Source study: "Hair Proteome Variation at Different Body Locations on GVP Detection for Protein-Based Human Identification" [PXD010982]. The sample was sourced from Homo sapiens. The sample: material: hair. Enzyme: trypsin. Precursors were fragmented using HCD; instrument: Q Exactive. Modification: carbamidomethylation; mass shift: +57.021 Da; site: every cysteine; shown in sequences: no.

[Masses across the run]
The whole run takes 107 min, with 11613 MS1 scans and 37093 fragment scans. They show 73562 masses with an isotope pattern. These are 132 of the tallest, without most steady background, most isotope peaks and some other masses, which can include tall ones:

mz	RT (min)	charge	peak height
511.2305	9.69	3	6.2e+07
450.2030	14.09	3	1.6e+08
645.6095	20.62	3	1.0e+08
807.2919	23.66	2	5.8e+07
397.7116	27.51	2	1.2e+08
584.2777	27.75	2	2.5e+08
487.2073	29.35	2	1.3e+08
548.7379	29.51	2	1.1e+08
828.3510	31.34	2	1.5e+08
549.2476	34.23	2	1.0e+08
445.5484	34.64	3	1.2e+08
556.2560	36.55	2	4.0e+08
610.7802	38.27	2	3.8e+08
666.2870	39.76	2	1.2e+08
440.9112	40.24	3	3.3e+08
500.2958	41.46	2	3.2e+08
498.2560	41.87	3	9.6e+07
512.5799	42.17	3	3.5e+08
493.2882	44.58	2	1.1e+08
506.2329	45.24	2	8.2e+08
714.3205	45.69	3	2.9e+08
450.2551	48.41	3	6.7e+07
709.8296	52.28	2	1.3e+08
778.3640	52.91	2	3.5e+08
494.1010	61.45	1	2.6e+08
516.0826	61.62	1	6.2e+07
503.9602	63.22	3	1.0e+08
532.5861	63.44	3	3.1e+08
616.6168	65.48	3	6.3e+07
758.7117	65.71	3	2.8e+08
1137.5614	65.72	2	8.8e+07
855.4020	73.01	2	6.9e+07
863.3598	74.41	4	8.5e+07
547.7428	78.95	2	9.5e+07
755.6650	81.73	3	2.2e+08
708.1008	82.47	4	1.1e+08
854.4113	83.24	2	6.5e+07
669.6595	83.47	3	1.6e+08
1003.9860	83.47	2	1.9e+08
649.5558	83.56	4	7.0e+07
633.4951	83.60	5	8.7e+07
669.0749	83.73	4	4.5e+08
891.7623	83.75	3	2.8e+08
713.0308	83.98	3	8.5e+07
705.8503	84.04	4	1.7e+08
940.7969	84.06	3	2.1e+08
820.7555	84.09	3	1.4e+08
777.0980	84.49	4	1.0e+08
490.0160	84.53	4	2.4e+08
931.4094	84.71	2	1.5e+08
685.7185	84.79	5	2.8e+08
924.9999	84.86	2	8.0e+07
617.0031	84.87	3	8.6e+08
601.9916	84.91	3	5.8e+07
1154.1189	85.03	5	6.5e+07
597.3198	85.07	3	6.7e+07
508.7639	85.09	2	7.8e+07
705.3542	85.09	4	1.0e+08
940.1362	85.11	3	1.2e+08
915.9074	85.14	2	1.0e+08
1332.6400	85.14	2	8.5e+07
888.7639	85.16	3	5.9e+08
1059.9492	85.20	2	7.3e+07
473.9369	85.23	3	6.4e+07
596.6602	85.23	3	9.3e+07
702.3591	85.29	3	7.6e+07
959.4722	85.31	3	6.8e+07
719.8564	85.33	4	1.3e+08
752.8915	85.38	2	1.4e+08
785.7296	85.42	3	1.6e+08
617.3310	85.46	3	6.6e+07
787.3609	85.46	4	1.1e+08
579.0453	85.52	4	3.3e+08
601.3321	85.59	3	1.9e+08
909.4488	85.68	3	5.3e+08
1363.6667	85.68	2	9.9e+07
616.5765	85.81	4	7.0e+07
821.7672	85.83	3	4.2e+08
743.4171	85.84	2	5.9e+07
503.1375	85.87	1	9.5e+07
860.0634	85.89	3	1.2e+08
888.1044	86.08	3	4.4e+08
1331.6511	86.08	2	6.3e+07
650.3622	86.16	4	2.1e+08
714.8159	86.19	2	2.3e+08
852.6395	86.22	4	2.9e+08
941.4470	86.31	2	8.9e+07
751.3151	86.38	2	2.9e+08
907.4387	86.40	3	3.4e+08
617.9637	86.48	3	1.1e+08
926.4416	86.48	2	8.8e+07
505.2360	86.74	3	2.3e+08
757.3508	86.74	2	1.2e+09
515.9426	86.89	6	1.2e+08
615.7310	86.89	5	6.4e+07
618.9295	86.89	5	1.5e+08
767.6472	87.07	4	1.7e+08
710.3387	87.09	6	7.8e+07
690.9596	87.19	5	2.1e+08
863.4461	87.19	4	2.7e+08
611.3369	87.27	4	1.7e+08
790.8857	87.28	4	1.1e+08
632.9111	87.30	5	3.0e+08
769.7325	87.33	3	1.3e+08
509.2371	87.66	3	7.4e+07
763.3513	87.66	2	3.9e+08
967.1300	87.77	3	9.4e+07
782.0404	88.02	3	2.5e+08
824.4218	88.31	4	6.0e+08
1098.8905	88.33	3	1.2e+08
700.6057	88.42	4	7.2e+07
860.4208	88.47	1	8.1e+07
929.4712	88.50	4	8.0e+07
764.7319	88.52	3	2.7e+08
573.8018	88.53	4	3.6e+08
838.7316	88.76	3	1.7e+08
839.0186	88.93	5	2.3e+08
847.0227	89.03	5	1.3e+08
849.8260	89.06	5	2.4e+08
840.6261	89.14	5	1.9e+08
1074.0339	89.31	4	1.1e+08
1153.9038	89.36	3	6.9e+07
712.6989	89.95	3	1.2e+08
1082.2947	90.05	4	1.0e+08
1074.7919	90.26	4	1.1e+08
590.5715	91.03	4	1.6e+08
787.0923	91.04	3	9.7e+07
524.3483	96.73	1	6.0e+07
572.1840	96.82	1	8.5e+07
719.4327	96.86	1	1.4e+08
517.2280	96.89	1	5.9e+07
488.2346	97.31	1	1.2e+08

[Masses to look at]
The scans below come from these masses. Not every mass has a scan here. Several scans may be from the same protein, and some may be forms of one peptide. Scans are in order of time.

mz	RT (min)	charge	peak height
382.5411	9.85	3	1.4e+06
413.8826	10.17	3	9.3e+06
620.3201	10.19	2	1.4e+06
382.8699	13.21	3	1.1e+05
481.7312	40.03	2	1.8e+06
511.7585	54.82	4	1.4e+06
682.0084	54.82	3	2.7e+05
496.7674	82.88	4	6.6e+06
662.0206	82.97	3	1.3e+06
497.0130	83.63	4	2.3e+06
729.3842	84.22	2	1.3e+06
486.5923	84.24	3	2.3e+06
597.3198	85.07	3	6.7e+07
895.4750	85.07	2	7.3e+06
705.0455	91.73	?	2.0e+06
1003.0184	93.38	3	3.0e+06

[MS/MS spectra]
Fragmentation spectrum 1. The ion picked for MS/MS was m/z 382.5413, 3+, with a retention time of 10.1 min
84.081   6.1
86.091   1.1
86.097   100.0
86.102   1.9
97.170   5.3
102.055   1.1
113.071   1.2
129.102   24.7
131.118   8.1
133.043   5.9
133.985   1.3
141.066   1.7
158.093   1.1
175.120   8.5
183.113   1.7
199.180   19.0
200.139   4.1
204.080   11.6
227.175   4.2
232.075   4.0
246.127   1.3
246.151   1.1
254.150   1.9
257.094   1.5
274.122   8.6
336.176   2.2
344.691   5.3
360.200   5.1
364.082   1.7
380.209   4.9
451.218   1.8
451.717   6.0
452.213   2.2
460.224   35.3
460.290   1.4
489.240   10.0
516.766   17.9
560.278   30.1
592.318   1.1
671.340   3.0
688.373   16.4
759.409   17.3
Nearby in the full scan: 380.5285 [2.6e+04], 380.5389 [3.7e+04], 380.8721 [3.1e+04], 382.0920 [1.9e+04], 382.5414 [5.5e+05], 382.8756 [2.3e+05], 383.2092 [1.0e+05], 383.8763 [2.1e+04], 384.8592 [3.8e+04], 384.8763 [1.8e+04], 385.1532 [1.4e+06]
Putative IDs:
1. ILCAKAENAR, probability 0.99
Protein: Keratin, type I cuticular Ha4 (KRT34, O76011) (or a close relative)
Fragment assignments:
K-NH3 immonium: 84.081
L/I immonium: 86.097
E immonium: 102.055
C(cam) immonium: 133.043
y1-NH3: 158.093
y1: 175.120
a2: 199.180
internal AK: 200.139
internal CA-CO: 204.080
b2: 227.175
internal CA: 232.075
internal LC-CO: 246.127
internal LC: 274.122
y6-NH3^2+: 336.176
y6^2+: 344.691
y3: 360.200
y7^2+: 380.209
y8-H2O^2+: 451.218
y8^2+: 460.224
y4: 489.240
y9^2+: 516.766
y5: 560.278
y6-NH3: 671.340
y6: 688.373
y7: 759.409

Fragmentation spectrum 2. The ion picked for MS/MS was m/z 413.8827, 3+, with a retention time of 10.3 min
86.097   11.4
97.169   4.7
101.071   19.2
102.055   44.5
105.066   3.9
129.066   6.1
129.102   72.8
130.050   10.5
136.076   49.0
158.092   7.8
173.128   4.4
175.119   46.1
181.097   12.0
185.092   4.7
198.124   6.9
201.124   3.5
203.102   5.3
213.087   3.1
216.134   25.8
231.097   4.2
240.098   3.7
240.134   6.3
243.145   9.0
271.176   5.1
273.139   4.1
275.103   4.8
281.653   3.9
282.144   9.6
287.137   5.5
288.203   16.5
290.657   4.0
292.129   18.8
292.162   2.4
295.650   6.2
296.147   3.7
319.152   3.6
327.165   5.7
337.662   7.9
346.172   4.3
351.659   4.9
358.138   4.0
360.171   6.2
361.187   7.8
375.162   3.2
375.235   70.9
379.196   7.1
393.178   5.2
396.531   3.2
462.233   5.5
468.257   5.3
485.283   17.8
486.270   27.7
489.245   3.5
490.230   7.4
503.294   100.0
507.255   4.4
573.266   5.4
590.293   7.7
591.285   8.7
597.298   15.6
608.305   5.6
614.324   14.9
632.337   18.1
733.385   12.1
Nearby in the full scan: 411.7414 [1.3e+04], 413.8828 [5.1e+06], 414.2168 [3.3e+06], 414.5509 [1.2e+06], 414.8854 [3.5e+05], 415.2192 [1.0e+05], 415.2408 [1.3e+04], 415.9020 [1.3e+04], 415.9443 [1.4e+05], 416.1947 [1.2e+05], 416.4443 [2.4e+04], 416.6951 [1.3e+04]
Putative IDs:
1. SKYQTEQSLR, probability 0.98
Protein: Keratin, type I cuticular Ha4 (KRT34, O76011) (or a close relative)
Fragment assignments:
L/I immonium: 86.097
Q immonium: 101.071
E immonium: 102.055
Y immonium: 136.076
y1-NH3: 158.092
internal SL-CO: 173.128
y1: 175.119
b3-H2O^2+: 181.097
b2-H2O: 198.124
internal SL: 201.124
internal TE-CO: 203.102
internal TE-H2O: 213.087
b2: 216.134
internal TE: 231.097
y4-H2O^2+: 243.145
y2-NH3: 271.176
y2: 288.203
internal YQ: 292.129
b5-H2O^2+: 295.650
b6-H2O^2+: 360.171
b3-H2O: 361.187
y3: 375.235
b3: 379.196
internal YQT: 393.178
y4-H2O: 485.283
y4-NH3: 486.270
b4-H2O: 489.245
b4-NH3: 490.230
y4: 503.294
b4: 507.255
b5-H2O: 590.293
b5: 608.305
y5-H2O: 614.324
y5: 632.337
y6: 733.385

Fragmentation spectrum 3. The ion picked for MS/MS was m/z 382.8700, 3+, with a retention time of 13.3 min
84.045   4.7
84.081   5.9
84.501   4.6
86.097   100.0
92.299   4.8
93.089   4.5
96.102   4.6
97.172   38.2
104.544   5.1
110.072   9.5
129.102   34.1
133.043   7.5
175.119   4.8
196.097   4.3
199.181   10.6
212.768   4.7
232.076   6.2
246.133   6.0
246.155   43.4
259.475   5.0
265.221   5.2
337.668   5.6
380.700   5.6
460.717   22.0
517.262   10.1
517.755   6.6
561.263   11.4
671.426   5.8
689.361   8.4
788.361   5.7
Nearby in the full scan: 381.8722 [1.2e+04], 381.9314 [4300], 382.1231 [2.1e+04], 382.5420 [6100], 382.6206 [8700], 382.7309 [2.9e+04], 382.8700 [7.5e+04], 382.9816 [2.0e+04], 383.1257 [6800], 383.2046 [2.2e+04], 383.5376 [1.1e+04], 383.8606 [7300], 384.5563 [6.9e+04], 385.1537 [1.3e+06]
Compared with scan 1, this peptide measures about 0.99 Da heavier. The peaks in common include scan 1's y1. Shifted by that mass, divided by the ion's charge: scan 1's y5 to 561.263, y6 to 689.361, y7^2+ to 380.700, y8^2+ to 460.717, y9^2+ to 517.262.
Putative IDs:
1. ILCAKAEN[+0.9840]AR, probability 0.99
Protein: Keratin, type I cuticular Ha4 (KRT34, O76011) (or a close relative)
Fragment assignments:
E-H2O immonium: 84.045
K-NH3 immonium: 84.081
L/I immonium: 86.097
C(cam) immonium: 133.043
y1: 175.119
a2: 199.181
internal CA: 232.076
y2: 246.155
y7^2+: 380.700
y8^2+: 460.717
y9^2+: 517.262
y5: 561.263
y6: 689.361

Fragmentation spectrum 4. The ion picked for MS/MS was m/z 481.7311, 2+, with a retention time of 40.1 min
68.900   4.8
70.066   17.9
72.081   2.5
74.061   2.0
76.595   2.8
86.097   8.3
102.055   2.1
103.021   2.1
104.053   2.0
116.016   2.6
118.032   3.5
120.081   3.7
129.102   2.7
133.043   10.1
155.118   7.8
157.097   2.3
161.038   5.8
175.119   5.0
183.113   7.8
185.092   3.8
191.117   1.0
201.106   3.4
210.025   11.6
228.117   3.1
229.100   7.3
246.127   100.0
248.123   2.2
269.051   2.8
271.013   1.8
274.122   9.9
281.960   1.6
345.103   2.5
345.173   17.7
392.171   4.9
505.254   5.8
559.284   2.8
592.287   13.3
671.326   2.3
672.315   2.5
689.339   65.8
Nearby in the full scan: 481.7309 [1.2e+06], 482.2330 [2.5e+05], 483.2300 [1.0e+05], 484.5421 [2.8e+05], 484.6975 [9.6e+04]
Putative IDs:
1. CLPSLGCR, probability 0.99
Protein: Keratin, type I cuticular Ha4 (KRT34, O76011) (or a close relative)
Fragment assignments:
P immonium: 70.066
L/I immonium: 86.097
a1: 133.043
internal PS-CO: 157.097
y1: 175.119
internal PS: 185.092
a2: 246.127
b2: 274.122
y6^2+: 345.173
y3: 392.171
y4: 505.254
y5: 592.287
y6-H2O: 671.326
y6-NH3: 672.315
y6: 689.339

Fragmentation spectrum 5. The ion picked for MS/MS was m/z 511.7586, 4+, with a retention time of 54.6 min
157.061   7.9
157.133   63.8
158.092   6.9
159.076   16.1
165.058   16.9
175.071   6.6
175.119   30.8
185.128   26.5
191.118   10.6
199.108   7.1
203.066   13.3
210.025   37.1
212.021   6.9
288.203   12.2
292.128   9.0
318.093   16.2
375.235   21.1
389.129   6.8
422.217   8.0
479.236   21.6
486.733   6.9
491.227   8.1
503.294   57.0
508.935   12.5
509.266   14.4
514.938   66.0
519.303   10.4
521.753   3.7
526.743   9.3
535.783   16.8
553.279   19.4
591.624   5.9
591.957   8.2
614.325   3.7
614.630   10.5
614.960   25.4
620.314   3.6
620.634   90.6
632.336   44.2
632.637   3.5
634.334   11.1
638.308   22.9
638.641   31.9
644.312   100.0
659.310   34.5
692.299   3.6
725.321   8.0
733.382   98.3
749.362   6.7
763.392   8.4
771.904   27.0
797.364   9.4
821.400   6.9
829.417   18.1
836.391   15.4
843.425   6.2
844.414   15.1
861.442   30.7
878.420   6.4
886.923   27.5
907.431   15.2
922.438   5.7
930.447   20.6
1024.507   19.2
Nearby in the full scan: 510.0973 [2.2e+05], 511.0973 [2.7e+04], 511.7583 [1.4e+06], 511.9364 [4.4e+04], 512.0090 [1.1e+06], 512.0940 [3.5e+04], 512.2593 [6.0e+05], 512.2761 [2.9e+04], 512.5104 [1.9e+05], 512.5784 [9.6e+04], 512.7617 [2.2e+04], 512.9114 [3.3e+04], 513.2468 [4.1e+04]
Compared with scan 2, the neutral mass is about 804.38 Da heavier. Shared peaks include scan 2's y1, y2, y3, y4, y5 and y6.
Putative IDs:
1. LASDDFRSKYQTEQSLR, probability 0.99
Protein: Keratin, type I cuticular Ha4 (KRT34, O76011) (or a close relative)
Fragment assignments:
a2: 157.133
y1-NH3: 158.092
internal AS: 159.076
internal SD-CO: 175.071
y1: 175.119
b2: 185.128
internal SD: 203.066
y2: 288.203
internal YQ: 292.128
internal SDD: 318.093
y3: 375.235
internal ASDD: 389.129
y7-H2O^2+: 422.217
y4: 503.294
y12^3+: 514.938
internal FRSK: 519.303
y13^3+: 553.279
y14^3+: 591.624
y14^3+ M+1: 591.957
y5-H2O: 614.325
y10^2+: 620.314
y15^3+: 620.634
y5: 632.336
y16^3+: 644.312
y6: 733.382
y12-NH3^2+: 763.392
y12^2+: 771.904
y13^2+: 829.417
y7-H2O: 843.425
y7-NH3: 844.414
y7: 861.442
y14-NH3^2+: 878.420
y14^2+: 886.923
y15^2+: 930.447
y8: 1024.507

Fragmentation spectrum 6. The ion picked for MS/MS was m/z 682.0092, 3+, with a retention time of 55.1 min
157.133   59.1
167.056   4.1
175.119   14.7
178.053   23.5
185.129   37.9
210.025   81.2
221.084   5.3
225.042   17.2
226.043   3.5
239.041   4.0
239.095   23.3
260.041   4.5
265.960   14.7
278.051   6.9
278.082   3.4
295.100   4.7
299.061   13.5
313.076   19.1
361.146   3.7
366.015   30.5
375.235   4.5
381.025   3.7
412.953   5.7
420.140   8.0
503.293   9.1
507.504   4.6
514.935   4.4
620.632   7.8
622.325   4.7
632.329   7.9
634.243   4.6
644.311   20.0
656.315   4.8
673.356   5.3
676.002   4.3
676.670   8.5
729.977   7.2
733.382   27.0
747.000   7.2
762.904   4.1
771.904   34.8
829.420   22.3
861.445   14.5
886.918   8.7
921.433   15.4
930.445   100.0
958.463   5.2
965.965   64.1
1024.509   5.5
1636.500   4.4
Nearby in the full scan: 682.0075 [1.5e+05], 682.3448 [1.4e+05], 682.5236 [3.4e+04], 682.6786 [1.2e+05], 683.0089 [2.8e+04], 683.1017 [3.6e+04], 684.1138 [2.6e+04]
The same neutral mass as scan 5, in a different charge state and at about the same time. The peaks in common include scan 5's y7, y8, y12^2+, y13^2+, y14^2+, y15^2+, y15^3+ and y16^3+.
Putative IDs:
1. LASDDFRSKYQTEQSLR, probability 0.99
Protein: Keratin, type I cuticular Ha4 (KRT34, O76011) (or a close relative)
Fragment assignments:
a2: 157.133
y1: 175.119
b2: 185.129
y3: 375.235
y4: 503.293
y15^3+: 620.632
y5: 632.329
y16^3+: 644.311
b11^2+: 656.315
prec-H2O^3+: 676.002
y6: 733.382
y12-H2O^2+: 762.904
y12^2+: 771.904
y13^2+: 829.420
y7: 861.445
y14^2+: 886.918
y15-H2O^2+: 921.433
y15^2+: 930.445
y16^2+: 965.965
y8: 1024.509

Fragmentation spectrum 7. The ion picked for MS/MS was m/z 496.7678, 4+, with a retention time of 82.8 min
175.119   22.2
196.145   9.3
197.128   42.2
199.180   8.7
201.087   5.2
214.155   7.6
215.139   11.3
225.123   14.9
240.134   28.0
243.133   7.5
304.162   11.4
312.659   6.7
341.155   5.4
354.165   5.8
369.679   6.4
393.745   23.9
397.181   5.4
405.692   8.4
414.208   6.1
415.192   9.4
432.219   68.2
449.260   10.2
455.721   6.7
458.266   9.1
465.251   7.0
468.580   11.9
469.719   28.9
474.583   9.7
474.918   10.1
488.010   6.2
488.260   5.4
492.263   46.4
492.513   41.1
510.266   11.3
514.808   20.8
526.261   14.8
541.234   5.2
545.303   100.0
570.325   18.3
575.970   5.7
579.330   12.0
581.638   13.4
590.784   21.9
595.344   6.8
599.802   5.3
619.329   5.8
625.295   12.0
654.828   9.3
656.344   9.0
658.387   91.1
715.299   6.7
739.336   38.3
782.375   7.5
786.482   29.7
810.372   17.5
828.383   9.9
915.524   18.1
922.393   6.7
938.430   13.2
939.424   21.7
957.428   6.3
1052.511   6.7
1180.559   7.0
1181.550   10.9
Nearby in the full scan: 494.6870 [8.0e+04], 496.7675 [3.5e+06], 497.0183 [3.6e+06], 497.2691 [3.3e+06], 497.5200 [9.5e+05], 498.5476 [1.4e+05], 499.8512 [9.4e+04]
Putative IDs:
1. QLERDNAELEKLIQER, probability 0.99
Protein: Keratin, type I cuticular Ha4 (KRT34, O76011) (or a close relative)
Fragment assignments:
y1: 175.119
internal AE: 201.087
a2: 214.155
internal LE-CO: 215.139
b2-NH3: 225.123
internal LE: 243.133
y2: 304.162
b5-H2O^2+: 312.659
b3-NH3: 354.165
b6-H2O^2+: 369.679
y6^2+: 393.745
b7-NH3^2+: 405.692
y3-H2O: 414.208
y3-NH3: 415.192
y3: 432.219
y7-H2O^2+: 449.260
y7^2+: 458.266
b8-H2O^2+: 469.719
prec-H2O^4+: 492.263
prec-NH3^4+: 492.513
b4-NH3: 510.266
y8^2+: 514.808
b9-H2O^2+: 526.261
y4: 545.303
y9-H2O^2+: 570.325
y9^2+: 579.330
y14^3+: 581.638
b10-H2O^2+: 590.784
y15^3+: 619.329
b5-NH3: 625.295
b11-H2O^2+: 654.828
y5: 658.387
b6-NH3: 739.336
y6: 786.482
b7-NH3: 810.372
y7: 915.524
b8-H2O: 938.430
b8-NH3: 939.424
b10-H2O: 1180.559
b10-NH3: 1181.550

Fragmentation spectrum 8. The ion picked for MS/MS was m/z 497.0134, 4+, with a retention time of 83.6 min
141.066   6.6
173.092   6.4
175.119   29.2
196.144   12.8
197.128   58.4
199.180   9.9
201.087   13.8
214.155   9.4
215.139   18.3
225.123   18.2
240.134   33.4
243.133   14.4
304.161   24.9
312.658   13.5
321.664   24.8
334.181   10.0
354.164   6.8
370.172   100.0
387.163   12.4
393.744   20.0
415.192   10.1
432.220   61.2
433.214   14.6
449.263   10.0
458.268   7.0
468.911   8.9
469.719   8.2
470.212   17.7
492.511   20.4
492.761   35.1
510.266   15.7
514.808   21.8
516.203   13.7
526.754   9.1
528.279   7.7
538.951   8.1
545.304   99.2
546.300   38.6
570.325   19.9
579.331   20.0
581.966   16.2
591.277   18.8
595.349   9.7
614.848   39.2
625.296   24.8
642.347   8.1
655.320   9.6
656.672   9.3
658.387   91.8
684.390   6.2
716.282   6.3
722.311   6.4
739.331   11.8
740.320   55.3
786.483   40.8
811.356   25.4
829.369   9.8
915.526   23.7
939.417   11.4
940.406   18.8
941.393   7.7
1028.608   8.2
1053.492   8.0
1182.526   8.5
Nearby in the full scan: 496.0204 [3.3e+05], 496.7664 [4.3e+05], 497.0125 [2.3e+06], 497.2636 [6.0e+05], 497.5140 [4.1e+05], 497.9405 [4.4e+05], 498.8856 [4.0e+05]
Against scan 7, this peptide measures about 0.98 Da heavier. Recurring here: scan 7's y4, y5, y6, y6^2+, y7, y7^2+, y8^2+ and y9^2+. Shifted by that mass, divided by the ion's charge: scan 7's y14^3+ to 581.966.
Putative IDs:
1. QLERDN[+0.9840]AELEKLIQER, probability 0.70
2. QLER[+0.9840]DNAELEKLIQER, probability 0.20
The site of the modification is ambiguous.
Protein: Keratin, type I cuticular Ha4 (KRT34, O76011) (or a close relative)
Fragment assignments, assuming the first:
internal AE-CO: 173.092
y1: 175.119
internal AE: 201.087
a2: 214.155
internal LE-CO: 215.139
b2-NH3: 225.123
internal LE: 243.133
y2: 304.161
b5-H2O^2+: 312.658
b5^2+: 321.664
b3-NH3: 354.164
b6-H2O^2+: 370.172
internal RDN[+0.9840]: 387.163
y6^2+: 393.744
y3-NH3: 415.192
y3: 432.220
y7-H2O^2+: 449.263
y7^2+: 458.268
b8-H2O^2+: 470.212
prec-H2O^4+: 492.511
prec-NH3^4+: 492.761
b4-NH3: 510.266
y8^2+: 514.808
internal ERDN[+0.9840]: 516.203
b9-H2O^2+: 526.754
y4-NH3: 528.279
y13^3+: 538.951
y4: 545.304
y9-H2O^2+: 570.325
y9^2+: 579.331
y14^3+: 581.966
b10-H2O^2+: 591.277
y10^2+: 614.848
b5-NH3: 625.296
b11-H2O^2+: 655.320
y5: 658.387
b6-H2O: 739.331
b6-NH3: 740.320
y6: 786.483
b7-NH3: 811.356
y7: 915.526
b8-H2O: 939.417
b8-NH3: 940.406
y8: 1028.608
b9-NH3: 1053.492
b10-NH3: 1182.526

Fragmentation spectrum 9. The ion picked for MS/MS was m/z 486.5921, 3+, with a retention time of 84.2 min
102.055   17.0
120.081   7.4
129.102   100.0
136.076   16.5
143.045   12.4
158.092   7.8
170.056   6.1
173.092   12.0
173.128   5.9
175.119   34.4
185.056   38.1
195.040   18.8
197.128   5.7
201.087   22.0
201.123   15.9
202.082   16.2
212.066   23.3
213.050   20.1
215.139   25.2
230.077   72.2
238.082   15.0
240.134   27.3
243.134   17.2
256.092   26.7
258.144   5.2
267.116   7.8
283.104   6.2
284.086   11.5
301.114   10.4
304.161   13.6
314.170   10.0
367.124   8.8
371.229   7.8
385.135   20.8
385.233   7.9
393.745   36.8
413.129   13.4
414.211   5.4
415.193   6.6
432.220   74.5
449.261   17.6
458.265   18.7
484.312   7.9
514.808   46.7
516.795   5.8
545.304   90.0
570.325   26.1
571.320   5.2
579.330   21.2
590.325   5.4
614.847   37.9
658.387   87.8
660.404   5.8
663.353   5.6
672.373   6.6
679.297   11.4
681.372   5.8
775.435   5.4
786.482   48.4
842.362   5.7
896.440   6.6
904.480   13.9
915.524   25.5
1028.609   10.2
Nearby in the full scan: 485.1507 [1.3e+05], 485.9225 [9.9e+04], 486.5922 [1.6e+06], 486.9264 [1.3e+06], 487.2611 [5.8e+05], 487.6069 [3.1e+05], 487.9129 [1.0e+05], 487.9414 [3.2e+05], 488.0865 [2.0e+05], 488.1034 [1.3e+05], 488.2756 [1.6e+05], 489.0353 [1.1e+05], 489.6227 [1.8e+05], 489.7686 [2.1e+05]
Relative to scan 7, this peptide measures about 526.29 Da lighter. The peaks in common include scan 7's y4, y5, y6, y6^2+, y7, y7^2+, y8^2+ and y9^2+.
Putative IDs:
1. DNAELEKLIQER, probability 0.99
Protein: Keratin, type I cuticular Ha4 (KRT34, O76011) (or a close relative)
Fragment assignments:
E immonium: 102.055
y1-NH3: 158.092
internal AE-CO: 173.092
y1: 175.119
internal AE: 201.087
a2: 202.082
b2-H2O: 212.066
b2-NH3: 213.050
internal EL-CO: 215.139
b2: 230.077
internal EK-H2O: 240.134
internal EL: 243.134
internal EK: 258.144
b3-H2O: 283.104
b3-NH3: 284.086
b3: 301.114
y2: 304.161
internal AEL: 314.170
internal LEK: 371.229
y6-NH3^2+: 385.233
y6^2+: 393.745
b4-NH3: 413.129
y3-H2O: 414.211
y3-NH3: 415.193
y3: 432.220
y7-H2O^2+: 449.261
y7^2+: 458.265
internal LEKL: 484.312
y8^2+: 514.808
y4: 545.304
y9-H2O^2+: 570.325
y9^2+: 579.330
y10^2+: 614.847
y5: 658.387
y11-NH3^2+: 663.353
y6: 786.482
b8-NH3: 896.440
y7: 915.524
y8: 1028.609

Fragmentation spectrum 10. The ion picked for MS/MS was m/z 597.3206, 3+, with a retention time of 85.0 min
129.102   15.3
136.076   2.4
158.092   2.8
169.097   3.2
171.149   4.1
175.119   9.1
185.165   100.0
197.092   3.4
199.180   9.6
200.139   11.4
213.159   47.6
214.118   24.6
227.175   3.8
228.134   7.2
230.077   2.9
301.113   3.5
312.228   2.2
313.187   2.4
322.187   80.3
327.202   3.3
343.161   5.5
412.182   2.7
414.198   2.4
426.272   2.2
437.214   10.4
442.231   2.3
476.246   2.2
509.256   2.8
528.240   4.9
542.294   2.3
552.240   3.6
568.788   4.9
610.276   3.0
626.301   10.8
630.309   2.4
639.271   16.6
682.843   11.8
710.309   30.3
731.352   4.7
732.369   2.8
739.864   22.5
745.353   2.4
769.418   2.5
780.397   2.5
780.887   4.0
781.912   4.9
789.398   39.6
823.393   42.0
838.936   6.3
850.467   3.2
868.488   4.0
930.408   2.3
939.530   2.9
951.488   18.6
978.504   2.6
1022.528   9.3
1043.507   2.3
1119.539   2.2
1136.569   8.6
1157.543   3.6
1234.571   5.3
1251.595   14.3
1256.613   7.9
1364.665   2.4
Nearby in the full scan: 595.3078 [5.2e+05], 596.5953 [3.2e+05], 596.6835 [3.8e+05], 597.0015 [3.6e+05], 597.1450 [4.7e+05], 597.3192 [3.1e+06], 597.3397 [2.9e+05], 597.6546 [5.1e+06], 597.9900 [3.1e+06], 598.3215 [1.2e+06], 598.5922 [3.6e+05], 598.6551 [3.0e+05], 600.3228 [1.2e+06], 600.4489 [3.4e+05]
Putative IDs:
1. LVVNIDNAKLASDDFR, probability 0.99
Protein: Keratin, type I cuticular Ha4 (KRT34, O76011) (or a close relative)
Fragment assignments:
y1-NH3: 158.092
y1: 175.119
a2: 185.165
internal AK: 200.139
b2: 213.159
internal VN: 214.118
internal NI: 228.134
internal DN: 230.077
internal DNA: 301.113
b3: 312.228
internal VVN: 313.187
y2: 322.187
internal VNI: 327.202
internal NID: 343.161
internal IDNA: 414.198
b4: 426.272
y3: 437.214
internal VNID: 442.231
y8^2+: 476.246
y4: 552.240
y10^2+: 568.788
y11^2+: 626.301
y5: 639.271
y12^2+: 682.843
y6: 710.309
y13-NH3^2+: 731.352
y13^2+: 739.864
y14-H2O^2+: 780.397
y14-NH3^2+: 780.887
y14^2+: 789.398
y7: 823.393
y15^2+: 838.936
y8: 951.488
y9: 1022.528
y10-NH3: 1119.539
y10: 1136.569
y11-NH3: 1234.571
y11: 1251.595

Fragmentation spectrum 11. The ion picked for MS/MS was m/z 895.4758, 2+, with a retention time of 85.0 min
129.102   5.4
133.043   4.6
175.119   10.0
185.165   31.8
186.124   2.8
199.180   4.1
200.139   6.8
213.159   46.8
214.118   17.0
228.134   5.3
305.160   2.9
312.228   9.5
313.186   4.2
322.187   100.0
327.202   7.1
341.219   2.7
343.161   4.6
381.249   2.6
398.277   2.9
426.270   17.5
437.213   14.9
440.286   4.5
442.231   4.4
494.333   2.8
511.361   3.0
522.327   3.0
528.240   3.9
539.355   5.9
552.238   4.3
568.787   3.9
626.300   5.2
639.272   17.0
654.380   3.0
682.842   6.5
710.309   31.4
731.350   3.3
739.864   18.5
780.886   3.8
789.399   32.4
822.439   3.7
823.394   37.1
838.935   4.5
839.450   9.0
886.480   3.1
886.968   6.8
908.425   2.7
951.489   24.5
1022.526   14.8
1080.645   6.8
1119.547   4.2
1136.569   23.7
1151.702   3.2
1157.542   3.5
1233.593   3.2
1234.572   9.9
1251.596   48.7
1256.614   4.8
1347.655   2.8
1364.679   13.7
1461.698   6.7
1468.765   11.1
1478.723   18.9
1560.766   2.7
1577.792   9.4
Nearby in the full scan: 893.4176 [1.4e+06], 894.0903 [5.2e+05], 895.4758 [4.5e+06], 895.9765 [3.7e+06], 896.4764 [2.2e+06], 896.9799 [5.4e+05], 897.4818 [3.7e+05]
The same neutral mass as scan 10, in a different charge state and at about the same time. Shared peaks include scan 10's y10, y10^2+, y11, y11^2+, y12^2+, y13^2+, y14^2+ and y15^2+.
Putative IDs:
1. LVVNIDNAKLASDDFR, probability 0.99
Protein: Keratin, type I cuticular Ha4 (KRT34, O76011) (or a close relative)
Fragment assignments:
y1: 175.119
a2: 185.165
internal VN-CO: 186.124
internal AK: 200.139
b2: 213.159
internal VN: 214.118
internal NI: 228.134
y2-NH3: 305.160
b3: 312.228
internal VVN: 313.186
y2: 322.187
internal VNI: 327.202
internal NID: 343.161
a4: 398.277
b4: 426.270
y3: 437.213
internal VNID: 442.231
a5: 511.361
b5-NH3: 522.327
b5: 539.355
y4: 552.238
y10^2+: 568.787
y11^2+: 626.300
y5: 639.272
b6: 654.380
y12^2+: 682.842
y6: 710.309
y13-NH3^2+: 731.350
y13^2+: 739.864
y14-NH3^2+: 780.886
y14^2+: 789.399
b8-NH3: 822.439
y7: 823.394
y15^2+: 838.935
prec-NH3^2+: 886.968
y8: 951.489
y9: 1022.526
b10: 1080.645
y10-NH3: 1119.547
y10: 1136.569
y11-H2O: 1233.593
y11-NH3: 1234.572
y11: 1251.596
y12-NH3: 1347.655
y12: 1364.679
y13-NH3: 1461.698
b14: 1468.765
y13: 1478.723
y14-NH3: 1560.766
y14: 1577.792

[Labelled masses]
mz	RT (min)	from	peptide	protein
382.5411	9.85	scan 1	ILCAKAENAR	KRT34 (or a close relative)
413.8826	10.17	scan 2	SKYQTEQSLR	KRT34 (or a close relative)
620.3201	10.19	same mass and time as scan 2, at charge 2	SKYQTEQSLR	KRT34 (or a close relative)
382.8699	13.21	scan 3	ILCAKAEN[+0.9840]AR	KRT34 (or a close relative)
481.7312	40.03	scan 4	CLPSLGCR	KRT34 (or a close relative)
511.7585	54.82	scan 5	LASDDFRSKYQTEQSLR	KRT34 (or a close relative)
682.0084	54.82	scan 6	LASDDFRSKYQTEQSLR	KRT34 (or a close relative)
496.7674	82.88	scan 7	QLERDNAELEKLIQER	KRT34 (or a close relative)
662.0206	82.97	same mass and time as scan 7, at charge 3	QLERDNAELEKLIQER	KRT34 (or a close relative)
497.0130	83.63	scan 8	QLERDN[+0.9840]AELEKLIQER (site uncertain)	KRT34 (or a close relative)
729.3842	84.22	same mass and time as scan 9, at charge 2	DNAELEKLIQER	KRT34 (or a close relative)
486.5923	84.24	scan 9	DNAELEKLIQER	KRT34 (or a close relative)
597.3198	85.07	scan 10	LVVNIDNAKLASDDFR	KRT34 (or a close relative)
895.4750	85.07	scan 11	LVVNIDNAKLASDDFR	KRT34 (or a close relative)
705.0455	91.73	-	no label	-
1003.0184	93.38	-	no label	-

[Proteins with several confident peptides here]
- Scans 1, 2, 3, 4, 5, 6, 7, 8, 9, 10 and 11: 7 peptides of Keratin, type I cuticular Ha4 (KRT34, O76011). These scans cover residues 6-13, 76-91 and 117-152 of its 394 residues.